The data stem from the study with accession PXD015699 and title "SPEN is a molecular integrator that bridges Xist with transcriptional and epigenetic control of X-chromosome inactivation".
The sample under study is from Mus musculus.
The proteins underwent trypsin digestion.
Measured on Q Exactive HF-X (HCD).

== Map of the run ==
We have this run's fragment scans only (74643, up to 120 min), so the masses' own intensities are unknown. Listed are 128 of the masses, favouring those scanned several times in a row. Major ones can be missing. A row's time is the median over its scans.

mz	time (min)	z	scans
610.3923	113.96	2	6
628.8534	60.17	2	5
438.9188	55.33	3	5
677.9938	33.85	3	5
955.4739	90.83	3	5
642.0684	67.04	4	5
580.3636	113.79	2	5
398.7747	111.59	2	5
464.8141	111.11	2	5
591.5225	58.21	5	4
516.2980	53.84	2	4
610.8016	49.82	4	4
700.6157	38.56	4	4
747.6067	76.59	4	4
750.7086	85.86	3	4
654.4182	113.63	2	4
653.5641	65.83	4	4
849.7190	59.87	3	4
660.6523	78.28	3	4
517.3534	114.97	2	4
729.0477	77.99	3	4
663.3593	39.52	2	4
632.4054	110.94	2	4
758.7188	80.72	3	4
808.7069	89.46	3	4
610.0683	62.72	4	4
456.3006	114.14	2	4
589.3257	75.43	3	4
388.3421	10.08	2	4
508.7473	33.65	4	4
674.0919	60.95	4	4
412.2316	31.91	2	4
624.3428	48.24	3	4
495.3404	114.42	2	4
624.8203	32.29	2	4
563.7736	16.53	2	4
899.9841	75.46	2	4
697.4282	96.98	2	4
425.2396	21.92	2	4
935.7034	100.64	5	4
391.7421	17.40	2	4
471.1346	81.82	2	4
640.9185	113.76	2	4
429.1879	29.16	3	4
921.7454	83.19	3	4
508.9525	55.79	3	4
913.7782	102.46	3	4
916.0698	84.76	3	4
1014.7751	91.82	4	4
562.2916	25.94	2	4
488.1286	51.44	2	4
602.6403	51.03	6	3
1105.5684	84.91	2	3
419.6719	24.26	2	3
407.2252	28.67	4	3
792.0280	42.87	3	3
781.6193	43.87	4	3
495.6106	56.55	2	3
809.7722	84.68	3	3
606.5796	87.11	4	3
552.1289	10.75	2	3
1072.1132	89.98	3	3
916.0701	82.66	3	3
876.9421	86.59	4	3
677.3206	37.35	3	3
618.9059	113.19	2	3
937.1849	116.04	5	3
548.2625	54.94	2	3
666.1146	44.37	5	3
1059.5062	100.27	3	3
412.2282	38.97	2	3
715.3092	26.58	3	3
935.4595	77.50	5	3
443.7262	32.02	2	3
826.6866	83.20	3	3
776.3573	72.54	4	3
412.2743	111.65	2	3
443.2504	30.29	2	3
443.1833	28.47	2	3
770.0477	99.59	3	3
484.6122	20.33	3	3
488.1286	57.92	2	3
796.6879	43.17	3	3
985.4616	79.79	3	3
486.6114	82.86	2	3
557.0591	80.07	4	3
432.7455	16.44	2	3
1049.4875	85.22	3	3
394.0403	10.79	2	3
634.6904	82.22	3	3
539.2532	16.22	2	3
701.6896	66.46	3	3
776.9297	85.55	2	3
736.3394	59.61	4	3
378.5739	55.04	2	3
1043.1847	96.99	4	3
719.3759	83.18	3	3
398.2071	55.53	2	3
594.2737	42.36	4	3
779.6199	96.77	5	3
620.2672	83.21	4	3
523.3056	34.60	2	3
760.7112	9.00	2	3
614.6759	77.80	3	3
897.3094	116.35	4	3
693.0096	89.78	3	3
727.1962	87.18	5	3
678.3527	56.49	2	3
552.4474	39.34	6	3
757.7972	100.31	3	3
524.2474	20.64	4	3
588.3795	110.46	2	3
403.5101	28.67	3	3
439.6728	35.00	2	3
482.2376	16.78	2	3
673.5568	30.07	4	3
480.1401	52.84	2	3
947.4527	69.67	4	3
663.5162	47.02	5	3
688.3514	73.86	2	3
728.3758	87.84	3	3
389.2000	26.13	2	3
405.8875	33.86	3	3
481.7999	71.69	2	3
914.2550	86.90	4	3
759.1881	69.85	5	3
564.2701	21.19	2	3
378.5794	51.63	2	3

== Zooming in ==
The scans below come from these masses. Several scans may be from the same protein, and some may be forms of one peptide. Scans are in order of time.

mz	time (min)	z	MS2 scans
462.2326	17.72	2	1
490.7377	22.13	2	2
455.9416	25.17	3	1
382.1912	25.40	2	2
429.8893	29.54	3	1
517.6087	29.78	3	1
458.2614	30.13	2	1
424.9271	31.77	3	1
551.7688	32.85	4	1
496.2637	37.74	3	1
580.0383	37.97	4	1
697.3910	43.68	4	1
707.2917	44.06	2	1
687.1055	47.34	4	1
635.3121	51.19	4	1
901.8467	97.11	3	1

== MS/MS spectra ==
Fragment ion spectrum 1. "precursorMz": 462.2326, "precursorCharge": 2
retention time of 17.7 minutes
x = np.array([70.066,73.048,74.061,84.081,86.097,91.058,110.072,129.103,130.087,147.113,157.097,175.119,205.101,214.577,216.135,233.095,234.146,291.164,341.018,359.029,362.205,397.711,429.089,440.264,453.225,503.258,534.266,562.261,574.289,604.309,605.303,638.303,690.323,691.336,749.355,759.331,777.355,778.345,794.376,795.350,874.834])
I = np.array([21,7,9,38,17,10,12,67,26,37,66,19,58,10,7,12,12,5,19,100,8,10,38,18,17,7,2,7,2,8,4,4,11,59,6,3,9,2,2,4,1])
Match: ERFEAGSK (0.99)
Protein: Death-inducer obliterator 1 (Dido1, Q8C9B9)
Peak labels:
147.113  y1
234.146  y2
291.164  y3
362.205  y4
638.303  y6
397.711  y7²⁺
562.261  b4
690.323  b6
777.355  b7
129.103  y1-H2O
130.087  y1-NH3
216.135  y2-H2O
759.331  b7-H2O
534.266  a4
749.355  a7
453.225  p-H2O²⁺
84.081  K-NH3 immonium

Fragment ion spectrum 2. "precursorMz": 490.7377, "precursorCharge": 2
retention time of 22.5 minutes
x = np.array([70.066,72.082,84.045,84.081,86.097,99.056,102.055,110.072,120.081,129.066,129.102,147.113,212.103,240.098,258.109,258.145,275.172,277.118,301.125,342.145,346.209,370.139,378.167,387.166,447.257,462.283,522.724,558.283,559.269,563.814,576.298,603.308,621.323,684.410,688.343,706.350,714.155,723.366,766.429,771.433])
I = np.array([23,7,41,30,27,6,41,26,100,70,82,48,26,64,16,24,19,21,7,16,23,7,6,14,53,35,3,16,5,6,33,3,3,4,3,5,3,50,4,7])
Match: EQFETAQK (0.99)
Protein: Disks large homolog 5 (Dlg5, E9Q9R9)
Peak labels:
147.113  y1
275.172  y2
346.209  y3
447.257  y4
576.298  y5
723.366  y6
258.109  b2
129.102  y1-H2O
258.145  y2-NH3
558.283  y5-H2O
559.269  y5-NH3
240.098  b2-H2O
387.166  b3-H2O
102.055  a1
277.118  int FE
378.167  int FET
84.045  E-H2O immonium
84.081  K-NH3 immonium
120.081  F immonium

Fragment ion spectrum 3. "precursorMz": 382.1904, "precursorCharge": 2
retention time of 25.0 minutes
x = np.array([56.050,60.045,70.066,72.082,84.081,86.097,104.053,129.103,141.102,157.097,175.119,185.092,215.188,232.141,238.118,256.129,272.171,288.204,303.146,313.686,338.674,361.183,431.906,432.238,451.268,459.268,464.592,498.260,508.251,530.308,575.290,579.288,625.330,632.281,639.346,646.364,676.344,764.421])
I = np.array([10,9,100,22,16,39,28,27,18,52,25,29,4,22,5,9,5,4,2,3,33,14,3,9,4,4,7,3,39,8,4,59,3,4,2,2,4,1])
Match: SPAFEGR (0.99)
Protein: Death-inducer obliterator 1 (Dido1, Q8C9B9)
Peak labels:
175.119  y1
232.141  y2
361.183  y3
508.251  y4
579.288  y5
676.344  y6
338.674  y6²⁺
185.092  b2
256.129  b3
238.118  b3-H2O
60.045  a1
157.097  a2
70.066  P immonium

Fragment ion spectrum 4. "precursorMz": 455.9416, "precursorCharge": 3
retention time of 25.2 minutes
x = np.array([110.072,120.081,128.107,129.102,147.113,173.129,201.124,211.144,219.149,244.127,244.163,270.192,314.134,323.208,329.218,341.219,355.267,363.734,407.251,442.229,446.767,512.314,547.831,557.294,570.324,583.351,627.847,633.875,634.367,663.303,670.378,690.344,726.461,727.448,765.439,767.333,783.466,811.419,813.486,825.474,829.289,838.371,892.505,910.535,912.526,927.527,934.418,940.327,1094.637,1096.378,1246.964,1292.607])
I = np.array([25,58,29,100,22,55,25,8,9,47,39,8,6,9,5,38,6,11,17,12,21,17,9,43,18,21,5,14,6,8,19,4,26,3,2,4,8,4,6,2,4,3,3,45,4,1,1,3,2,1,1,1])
Match: VTAALPSEKKPPK (0.99)
Protein: Death-inducer obliterator 1 (Dido1, Q8C9B9)
Peak labels:
147.113  y1
244.163  y2
341.219  y3
726.461  y6
363.734  y6²⁺
813.486  y7
407.251  y7²⁺
910.535  y8
512.314  y9²⁺
547.831  y10²⁺
583.351  y11²⁺
633.875  y12²⁺
201.124  b2
129.102  y1-H2O
323.208  y3-H2O
446.767  y8-H2O²⁺
173.129  a2
211.144  int LP
244.127  int TAA
314.134  int PSE
442.229  int PSEK
570.324  int PSEKK

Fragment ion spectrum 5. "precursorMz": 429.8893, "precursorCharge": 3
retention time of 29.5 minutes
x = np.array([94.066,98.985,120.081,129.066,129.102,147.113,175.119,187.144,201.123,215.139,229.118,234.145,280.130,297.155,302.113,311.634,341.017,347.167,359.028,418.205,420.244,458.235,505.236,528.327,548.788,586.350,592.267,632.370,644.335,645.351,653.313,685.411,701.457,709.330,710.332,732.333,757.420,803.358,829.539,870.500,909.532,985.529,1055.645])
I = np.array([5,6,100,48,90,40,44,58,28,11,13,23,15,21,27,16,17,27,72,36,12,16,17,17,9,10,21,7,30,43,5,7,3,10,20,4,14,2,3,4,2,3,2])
Match: SSQDLLSVHSSK (0.90)
Protein: MKIAA0218 protein (Tatdn2, Q571H2)
Peak labels:
147.113  y1
234.145  y2
458.235  y4
757.420  y7
870.500  y8
985.529  y9
129.102  y1-H2O
548.788  y10-NH3²⁺

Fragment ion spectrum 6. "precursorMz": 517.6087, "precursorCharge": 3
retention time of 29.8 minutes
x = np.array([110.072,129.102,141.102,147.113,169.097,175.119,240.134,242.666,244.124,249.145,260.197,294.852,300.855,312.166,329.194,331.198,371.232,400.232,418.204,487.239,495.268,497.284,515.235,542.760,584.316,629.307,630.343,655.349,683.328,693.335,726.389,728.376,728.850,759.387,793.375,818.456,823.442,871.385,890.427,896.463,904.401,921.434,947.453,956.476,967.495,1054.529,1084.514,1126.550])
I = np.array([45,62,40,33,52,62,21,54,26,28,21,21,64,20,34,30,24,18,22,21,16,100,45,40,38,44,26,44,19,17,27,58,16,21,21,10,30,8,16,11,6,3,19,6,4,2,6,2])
Match: KPMSANVPAASPAPGR (0.99)
Protein: Death-inducer obliterator 1 (Dido1, Q8C9B9)
Peak labels:
175.119  y1
329.194  y3
400.232  y4
497.284  y5
249.145  y5²⁺
584.316  y6
655.349  y7
726.389  y8
823.442  y9
629.307  b6
728.376  b7
896.463  b9
967.495  b10
1054.529  b11
312.166  y3-NH3
240.134  int PAA

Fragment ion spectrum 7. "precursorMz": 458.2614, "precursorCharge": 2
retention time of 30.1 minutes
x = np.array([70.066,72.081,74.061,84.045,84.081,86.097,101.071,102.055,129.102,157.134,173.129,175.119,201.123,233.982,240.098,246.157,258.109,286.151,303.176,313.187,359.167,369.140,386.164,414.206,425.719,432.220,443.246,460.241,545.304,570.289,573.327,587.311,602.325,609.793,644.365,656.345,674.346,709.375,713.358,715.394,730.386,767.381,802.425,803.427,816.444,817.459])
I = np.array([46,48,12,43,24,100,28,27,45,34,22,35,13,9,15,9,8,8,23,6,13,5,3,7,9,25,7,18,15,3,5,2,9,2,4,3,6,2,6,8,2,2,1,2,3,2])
Match: VTAALPSEK (0.99)
Protein: Death-inducer obliterator 1 (Dido1, Q8C9B9)
Peak labels:
460.241  y4
573.327  y5
644.365  y6
715.394  y7
816.444  y8
201.123  b2
129.102  y1-H2O
173.129  a2
70.066  P immonium
72.081  V immonium
74.061  T immonium
84.045  E-H2O immonium
84.081  K-NH3 immonium
86.097  L/I immonium
102.055  E immonium
Likely co-fragmented peptide: ALQQEQEIEQR [z=3] - y1 175.119, y2 303.176, b3 313.187, y3 432.220, y4 545.304, b5 570.289, y5 674.346

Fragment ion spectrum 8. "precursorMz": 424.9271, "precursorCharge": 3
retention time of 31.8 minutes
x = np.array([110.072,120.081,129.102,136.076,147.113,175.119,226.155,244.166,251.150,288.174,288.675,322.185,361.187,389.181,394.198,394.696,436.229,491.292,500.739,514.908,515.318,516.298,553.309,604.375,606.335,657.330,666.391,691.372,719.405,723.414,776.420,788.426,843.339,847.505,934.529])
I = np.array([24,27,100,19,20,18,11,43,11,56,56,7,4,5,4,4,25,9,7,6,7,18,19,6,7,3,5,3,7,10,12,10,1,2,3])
Match: KLPSGFKGTIPK (0.99)
Protein: Death-inducer obliterator 1 (Dido1, Q8C9B9)
Peak labels:
147.113  y1
244.166  y2
515.318  y5
847.505  y8
934.529  y9
516.298  y10²⁺
129.102  y1-H2O
226.155  y2-H2O
389.181  int PSGF
120.081  F immonium

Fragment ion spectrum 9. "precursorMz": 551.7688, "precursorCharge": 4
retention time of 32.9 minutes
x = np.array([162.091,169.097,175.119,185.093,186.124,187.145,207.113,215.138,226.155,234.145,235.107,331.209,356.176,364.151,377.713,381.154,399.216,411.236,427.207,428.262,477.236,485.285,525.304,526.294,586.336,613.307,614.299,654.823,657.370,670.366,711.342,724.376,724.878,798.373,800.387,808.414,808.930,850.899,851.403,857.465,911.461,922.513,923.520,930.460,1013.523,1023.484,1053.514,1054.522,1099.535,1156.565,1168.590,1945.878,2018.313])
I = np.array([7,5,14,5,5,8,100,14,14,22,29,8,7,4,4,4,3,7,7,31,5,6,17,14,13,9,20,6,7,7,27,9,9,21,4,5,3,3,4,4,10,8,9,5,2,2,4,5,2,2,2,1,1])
Match: SFEPSGKESVGSTLSPHQDSK (0.99)
Protein: Death-inducer obliterator 1 (Dido1, Q8C9B9)
Peak labels:
234.145  y2
477.236  y4
614.299  y5
711.342  y6
356.176  y6²⁺
798.373  y7
911.461  y8
1099.535  y10
1156.565  y11
800.387  y15²⁺
235.107  b2
364.151  b3
207.113  a2
185.093  int PS
186.124  int GK
187.145  int TL-CO
215.138  int TL
381.154  int HQD
Likely co-fragmented peptide: FAAHVSPAQGSPKPAPAASPGVR [z=4] - y1 175.119, y3 331.209, b4 427.207, y4 428.262, b6 613.307, y7 657.370, y10 922.513, b11 1053.514

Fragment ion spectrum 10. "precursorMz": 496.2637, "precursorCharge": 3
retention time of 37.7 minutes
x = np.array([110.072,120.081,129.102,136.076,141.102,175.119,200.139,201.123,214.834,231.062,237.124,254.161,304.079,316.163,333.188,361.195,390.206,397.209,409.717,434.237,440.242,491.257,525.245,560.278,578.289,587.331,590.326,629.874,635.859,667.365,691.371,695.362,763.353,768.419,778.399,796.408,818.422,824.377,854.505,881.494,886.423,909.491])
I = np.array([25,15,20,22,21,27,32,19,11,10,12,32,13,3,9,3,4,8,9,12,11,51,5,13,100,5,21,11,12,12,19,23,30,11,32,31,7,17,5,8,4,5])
Match: RPWPSATLSGTSAR (0.99)
Protein: Death-inducer obliterator 1 (Dido1, Q8C9B9)
Peak labels:
175.119  y1
333.188  y3
434.237  y4
491.257  y5
578.289  y6
691.371  y7
254.161  b2
440.242  b3
695.362  b6
796.408  b7
909.491  b8
316.163  y3-NH3
237.124  y5-H2O²⁺
560.278  y6-H2O
778.399  b7-H2O
667.365  a6
768.419  a7
881.494  a8
201.123  int LS

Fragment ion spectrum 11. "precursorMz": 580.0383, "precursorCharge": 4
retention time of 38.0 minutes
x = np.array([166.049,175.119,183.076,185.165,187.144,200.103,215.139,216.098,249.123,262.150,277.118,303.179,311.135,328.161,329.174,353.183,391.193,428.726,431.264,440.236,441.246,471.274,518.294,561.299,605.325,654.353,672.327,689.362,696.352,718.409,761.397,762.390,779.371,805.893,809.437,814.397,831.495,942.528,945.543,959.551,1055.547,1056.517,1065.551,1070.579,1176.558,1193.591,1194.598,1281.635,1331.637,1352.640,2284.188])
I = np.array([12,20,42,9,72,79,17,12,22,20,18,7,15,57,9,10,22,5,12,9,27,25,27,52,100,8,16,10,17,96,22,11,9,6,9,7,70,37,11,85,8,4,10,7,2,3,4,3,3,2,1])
Match: FEAGSKEKPLDEPEAQGLESR (0.90)
Protein: Death-inducer obliterator 1 (Dido1, Q8C9B9)
Peak labels:
175.119  y1
262.150  y2
391.193  y3
561.299  y5
689.362  y6
672.327  y12²⁺
277.118  b2
1331.637  b12
779.371  b14²⁺
805.893  b15-H2O²⁺
249.123  a2
Likely co-fragmented peptide: AQQLLSSGNLK [z=2] - b2 200.103, b3 328.161, y4 431.264, b4 441.246, y5 518.294, y6 605.325, y7 718.409, y8 831.495, y9 959.551

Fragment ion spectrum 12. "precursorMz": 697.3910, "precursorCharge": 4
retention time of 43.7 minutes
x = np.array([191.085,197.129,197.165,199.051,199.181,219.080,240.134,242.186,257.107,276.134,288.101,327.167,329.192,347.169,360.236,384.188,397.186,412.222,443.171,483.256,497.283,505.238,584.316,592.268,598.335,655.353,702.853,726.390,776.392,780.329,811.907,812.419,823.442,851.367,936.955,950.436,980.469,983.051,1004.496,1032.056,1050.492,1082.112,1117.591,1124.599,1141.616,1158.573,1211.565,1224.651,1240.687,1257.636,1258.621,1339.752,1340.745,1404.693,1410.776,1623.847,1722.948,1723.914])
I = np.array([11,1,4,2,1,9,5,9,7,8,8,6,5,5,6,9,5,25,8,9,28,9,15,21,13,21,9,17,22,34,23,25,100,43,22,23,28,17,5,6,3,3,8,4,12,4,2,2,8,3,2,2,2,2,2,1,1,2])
Compared with scan 6, the neutral mass is about 1235.73 Da heavier. The peaks in common include that scan's y3, y5, y6, y7, y8 and y9.
Match: KLPGSAAVVGVTRKPMSANVPAASPAPGR (0.90)
Protein: Death-inducer obliterator 1 (Dido1, Q8C9B9)
Peak labels:
329.192  y3
497.283  y5
584.316  y6
655.353  y7
726.390  y8
823.442  y9
412.222  y9²⁺
1032.056  y21²⁺
1224.651  y26²⁺
242.186  b2
1404.693  y15-H2O
702.853  y15-H2O²⁺
240.134  int PAA
327.167  int PAAS
384.188  int PGSAA
483.256  int PGSAAV

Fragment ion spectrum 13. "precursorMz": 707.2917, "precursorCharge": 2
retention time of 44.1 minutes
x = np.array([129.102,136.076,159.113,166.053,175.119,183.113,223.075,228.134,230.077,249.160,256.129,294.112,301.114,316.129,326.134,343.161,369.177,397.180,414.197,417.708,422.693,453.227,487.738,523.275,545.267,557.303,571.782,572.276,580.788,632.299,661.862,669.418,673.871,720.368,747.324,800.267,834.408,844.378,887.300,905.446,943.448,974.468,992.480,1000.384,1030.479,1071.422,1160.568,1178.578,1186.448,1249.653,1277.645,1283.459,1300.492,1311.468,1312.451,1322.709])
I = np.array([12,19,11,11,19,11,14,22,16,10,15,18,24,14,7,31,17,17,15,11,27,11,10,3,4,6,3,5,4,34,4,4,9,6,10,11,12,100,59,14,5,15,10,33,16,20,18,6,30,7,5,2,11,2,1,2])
Match: none found
Seems to contain ions of: ALRTDYNASVSVPDSSGPER [z=3] - y1 175.119, y5 545.267, b5 557.303, y6 632.299, b6 720.368, y7 747.324, b7 834.408, y8 844.378, b8 905.446, y9 943.448, b9 992.480, y10 1030.479, b11 1178.578, b12 1277.645

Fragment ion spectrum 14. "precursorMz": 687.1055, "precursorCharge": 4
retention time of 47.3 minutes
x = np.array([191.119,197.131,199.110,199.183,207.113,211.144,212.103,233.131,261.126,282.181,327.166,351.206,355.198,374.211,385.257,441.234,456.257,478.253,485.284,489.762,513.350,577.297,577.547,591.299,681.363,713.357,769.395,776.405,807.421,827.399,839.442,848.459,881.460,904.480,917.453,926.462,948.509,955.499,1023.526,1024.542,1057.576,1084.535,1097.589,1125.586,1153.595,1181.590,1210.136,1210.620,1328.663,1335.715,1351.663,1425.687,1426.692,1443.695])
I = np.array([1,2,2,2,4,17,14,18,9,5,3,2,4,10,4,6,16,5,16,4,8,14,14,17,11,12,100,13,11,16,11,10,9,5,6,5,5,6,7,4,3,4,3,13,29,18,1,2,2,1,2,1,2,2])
Match: ASAPLPYGGPR[Dimethyl]GPAPFPEKNEQPPSR (0.35)
Protein: Death-inducer obliterator 1 (Dido1, Q8C9B9), if the peptide is right
Peak labels:
456.257  y4
713.357  y6
827.399  y7
955.499  y8
478.253  y8²⁺
1084.535  y9
1181.590  y10
591.299  y10²⁺
1328.663  y11
1023.526  y19²⁺
1153.595  y21²⁺
769.395  y21³⁺
1210.136  y22²⁺
839.442  y23³⁺
327.166  b4
212.103  b3-H2O
211.144  int PL
233.131  int PY-CO
261.126  int PY
282.181  int APL
355.198  int PEK
374.211  int LPY

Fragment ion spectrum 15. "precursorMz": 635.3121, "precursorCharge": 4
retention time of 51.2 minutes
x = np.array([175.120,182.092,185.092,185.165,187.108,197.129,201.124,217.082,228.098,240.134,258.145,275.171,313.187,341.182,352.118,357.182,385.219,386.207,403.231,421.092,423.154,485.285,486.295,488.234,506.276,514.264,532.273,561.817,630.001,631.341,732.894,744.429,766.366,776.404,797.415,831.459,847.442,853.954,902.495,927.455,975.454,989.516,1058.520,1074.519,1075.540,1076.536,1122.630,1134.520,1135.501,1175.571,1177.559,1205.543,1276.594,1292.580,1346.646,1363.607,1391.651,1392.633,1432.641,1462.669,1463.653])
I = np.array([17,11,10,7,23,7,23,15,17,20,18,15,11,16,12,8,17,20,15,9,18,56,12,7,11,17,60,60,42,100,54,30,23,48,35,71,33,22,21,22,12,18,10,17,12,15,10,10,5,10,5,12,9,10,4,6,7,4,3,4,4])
Match: VSATERPADFTTDASSASLVEQQK (0.99)
Protein: Death-inducer obliterator 1 (Dido1, Q8C9B9)
Peak labels:
275.171  y2
403.231  y3
532.273  y4
631.341  y5
744.429  y6
831.459  y7
902.495  y8
989.516  y9
187.108  b2
258.145  b3
488.234  b5
927.455  b9
1074.519  b10
1175.571  b11
1391.651  b13
1462.669  b14
385.219  y3-H2O
386.207  y3-NH3
514.264  y4-H2O
1346.646  y13-NH3
240.134  b3-H2O
341.182  b4-H2O
201.124  int SL
217.082  int TD

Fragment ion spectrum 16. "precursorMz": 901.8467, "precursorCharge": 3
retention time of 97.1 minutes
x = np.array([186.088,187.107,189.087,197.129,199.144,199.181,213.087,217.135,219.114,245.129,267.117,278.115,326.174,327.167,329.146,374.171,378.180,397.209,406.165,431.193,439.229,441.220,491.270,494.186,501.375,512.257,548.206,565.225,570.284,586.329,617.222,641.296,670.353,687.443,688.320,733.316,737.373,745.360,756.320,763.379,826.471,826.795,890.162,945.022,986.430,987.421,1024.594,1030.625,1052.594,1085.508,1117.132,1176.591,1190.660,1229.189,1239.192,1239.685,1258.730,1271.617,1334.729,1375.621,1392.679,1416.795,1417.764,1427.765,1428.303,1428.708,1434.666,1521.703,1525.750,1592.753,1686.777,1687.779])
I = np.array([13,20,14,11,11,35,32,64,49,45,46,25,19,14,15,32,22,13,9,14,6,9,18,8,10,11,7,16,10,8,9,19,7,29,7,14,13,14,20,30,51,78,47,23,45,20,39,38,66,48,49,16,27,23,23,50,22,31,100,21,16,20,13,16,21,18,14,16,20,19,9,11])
Match: LLPFEGPGLESPRPNIILGLVICQK (0.90)
Protein: Death-inducer obliterator 1 (Dido1, Q8C9B9)
Peak labels:
378.180  y3
491.270  y4
1052.594  y20²⁺
1117.132  y21²⁺
1190.660  y22²⁺
1239.192  y23²⁺
199.181  a2
1239.685  y23²⁺ isotope
Likely co-fragmented peptide: TDYNASVSVPDSSGPERILSISADIETIGEILKK [z=4] - y4 501.375, b5 565.225, y6 687.443, y9 1030.625, y11 1258.730, y13 1416.795

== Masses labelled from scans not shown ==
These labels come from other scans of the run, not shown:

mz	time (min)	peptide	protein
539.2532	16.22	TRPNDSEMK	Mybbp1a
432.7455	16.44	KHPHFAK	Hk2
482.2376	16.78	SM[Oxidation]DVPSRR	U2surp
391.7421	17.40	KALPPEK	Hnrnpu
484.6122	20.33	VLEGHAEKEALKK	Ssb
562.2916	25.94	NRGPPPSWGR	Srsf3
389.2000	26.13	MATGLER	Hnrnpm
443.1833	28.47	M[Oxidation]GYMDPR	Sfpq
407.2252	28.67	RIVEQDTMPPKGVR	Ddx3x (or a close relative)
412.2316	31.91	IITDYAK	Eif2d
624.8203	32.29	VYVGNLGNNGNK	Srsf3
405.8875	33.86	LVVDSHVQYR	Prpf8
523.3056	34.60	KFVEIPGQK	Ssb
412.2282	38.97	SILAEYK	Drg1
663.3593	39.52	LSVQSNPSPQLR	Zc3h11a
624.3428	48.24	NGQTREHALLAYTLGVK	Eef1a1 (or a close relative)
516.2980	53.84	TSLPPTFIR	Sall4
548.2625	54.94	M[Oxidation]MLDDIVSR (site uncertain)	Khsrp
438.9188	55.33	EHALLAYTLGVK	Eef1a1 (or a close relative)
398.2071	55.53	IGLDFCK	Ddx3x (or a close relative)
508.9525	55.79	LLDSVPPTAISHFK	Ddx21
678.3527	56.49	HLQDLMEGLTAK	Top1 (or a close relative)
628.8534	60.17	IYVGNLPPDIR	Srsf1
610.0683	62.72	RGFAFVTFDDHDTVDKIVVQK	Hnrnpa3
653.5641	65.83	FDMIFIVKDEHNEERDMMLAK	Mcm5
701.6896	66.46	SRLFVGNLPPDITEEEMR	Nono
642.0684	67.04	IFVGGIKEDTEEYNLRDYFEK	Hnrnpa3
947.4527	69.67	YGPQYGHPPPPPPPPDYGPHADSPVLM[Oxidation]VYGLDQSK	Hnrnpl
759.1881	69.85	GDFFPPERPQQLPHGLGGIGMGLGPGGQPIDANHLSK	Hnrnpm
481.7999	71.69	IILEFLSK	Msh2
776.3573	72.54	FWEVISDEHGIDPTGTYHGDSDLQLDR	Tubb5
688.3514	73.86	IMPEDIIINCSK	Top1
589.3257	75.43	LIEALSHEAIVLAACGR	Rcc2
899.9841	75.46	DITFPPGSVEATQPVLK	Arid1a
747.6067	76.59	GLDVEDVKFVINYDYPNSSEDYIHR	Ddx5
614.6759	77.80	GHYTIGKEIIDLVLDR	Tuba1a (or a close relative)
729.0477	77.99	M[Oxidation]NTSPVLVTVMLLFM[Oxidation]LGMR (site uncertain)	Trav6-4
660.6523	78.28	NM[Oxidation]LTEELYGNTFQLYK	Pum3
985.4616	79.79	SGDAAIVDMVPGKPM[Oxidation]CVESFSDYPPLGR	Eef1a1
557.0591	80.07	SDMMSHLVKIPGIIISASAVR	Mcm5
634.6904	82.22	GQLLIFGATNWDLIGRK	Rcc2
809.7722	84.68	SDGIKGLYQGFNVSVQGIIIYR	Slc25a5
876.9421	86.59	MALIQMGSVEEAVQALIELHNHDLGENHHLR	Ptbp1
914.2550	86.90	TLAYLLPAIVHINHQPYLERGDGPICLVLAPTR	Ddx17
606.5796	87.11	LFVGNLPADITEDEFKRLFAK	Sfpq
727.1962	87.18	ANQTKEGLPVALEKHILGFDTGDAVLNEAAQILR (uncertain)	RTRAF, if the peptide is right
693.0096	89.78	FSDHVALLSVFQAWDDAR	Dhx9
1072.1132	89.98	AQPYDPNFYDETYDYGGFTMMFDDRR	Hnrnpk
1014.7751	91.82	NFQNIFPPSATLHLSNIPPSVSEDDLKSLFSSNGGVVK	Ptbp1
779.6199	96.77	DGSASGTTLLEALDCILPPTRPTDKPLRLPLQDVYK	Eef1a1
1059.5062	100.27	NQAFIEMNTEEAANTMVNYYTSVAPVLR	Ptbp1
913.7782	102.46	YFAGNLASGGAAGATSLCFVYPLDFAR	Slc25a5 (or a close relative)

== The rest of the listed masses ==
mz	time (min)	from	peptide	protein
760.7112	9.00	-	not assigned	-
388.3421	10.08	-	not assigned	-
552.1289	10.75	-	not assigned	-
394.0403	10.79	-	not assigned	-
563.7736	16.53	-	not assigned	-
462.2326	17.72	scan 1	ERFEAGSK	Dido1
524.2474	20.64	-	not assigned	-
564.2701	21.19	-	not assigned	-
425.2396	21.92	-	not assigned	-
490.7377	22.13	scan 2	EQFETAQK	Dlg5
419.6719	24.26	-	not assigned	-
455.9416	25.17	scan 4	VTAALPSEKKPPK	Dido1
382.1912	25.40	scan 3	SPAFEGR	Dido1
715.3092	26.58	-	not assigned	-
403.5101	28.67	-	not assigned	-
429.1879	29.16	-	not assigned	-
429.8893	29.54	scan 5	SSQDLLSVHSSK	Tatdn2
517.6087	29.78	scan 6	KPMSANVPAASPAPGR	Dido1
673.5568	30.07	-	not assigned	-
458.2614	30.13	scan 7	VTAALPSEK	Dido1
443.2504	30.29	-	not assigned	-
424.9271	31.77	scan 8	KLPSGFKGTIPK	Dido1
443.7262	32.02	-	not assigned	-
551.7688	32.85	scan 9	SFEPSGKESVGSTLSPHQDSK	Dido1
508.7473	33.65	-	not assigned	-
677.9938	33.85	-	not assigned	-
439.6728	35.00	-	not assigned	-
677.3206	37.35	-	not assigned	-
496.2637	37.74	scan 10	RPWPSATLSGTSAR	Dido1
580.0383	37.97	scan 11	FEAGSKEKPLDEPEAQGLESR	Dido1
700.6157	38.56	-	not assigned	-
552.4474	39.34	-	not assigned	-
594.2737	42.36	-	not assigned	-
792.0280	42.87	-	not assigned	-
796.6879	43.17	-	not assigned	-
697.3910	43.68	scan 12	KLPGSAAVVGVTRKPMSANVPAASPAPGR	Dido1
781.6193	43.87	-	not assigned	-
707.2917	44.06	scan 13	not assigned	-
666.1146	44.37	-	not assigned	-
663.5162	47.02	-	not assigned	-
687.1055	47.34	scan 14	ASAPLPYGGPR[Dimethyl]GPAPFPEKNEQPPSR (only a guess)	Dido1, if the peptide is right
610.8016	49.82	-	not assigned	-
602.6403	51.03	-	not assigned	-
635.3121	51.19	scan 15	VSATERPADFTTDASSASLVEQQK	Dido1
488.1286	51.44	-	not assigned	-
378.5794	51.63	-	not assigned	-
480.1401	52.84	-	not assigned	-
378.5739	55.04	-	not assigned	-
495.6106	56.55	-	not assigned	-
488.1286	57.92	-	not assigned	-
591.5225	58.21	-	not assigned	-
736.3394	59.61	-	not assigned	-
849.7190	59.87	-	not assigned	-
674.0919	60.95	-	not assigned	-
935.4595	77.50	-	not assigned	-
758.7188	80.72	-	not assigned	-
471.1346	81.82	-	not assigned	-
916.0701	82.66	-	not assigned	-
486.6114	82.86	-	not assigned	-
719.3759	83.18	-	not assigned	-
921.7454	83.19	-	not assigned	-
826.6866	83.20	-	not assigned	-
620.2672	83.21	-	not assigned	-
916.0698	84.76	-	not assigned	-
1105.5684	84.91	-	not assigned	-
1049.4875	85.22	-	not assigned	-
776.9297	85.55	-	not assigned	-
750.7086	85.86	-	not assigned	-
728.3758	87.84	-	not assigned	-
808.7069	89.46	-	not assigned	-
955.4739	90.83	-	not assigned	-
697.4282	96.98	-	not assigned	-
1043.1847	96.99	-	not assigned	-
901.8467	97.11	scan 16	LLPFEGPGLESPRPNIILGLVICQK	Dido1
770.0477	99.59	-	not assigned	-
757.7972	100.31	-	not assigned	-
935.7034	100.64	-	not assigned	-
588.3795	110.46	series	probably a PEG-type polymer or detergent, in a series with steps of C2H4O	-
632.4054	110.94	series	probably a PEG-type polymer or detergent, in a series with steps of C2H4O	-
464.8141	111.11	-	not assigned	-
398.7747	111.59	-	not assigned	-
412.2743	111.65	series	probably a PEG-type polymer or detergent, in a series with steps of C2H4O	-
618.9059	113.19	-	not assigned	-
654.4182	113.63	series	probably a PEG-type polymer or detergent, in a series with steps of C2H4O	-
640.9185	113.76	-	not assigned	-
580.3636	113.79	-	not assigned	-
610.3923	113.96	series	probably a PEG-type polymer or detergent, in a series with steps of C2H4O	-
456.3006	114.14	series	probably a PEG-type polymer or detergent, in a series with steps of C2H4O	-
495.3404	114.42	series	probably a PEG-type polymer or detergent, in a series with steps of C2H4O	-
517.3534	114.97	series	probably a PEG-type polymer or detergent, in a series with steps of C2H4O	-
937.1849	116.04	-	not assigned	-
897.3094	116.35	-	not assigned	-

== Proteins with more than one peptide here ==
- Scans 1, 3, 4, 6, 7, 8, 9, 10, 11, 12, 15 and 16: 12 peptides of Death-inducer obliterator 1 (Dido1, Q8C9B9). These scans cover residues 586-611, 624-652, 1169-1193, 1226-1238, 1322-1342, 1446-1469, 2092-2098 and 2101-2123 of its 2256 residues. Scan 14 may belong here too.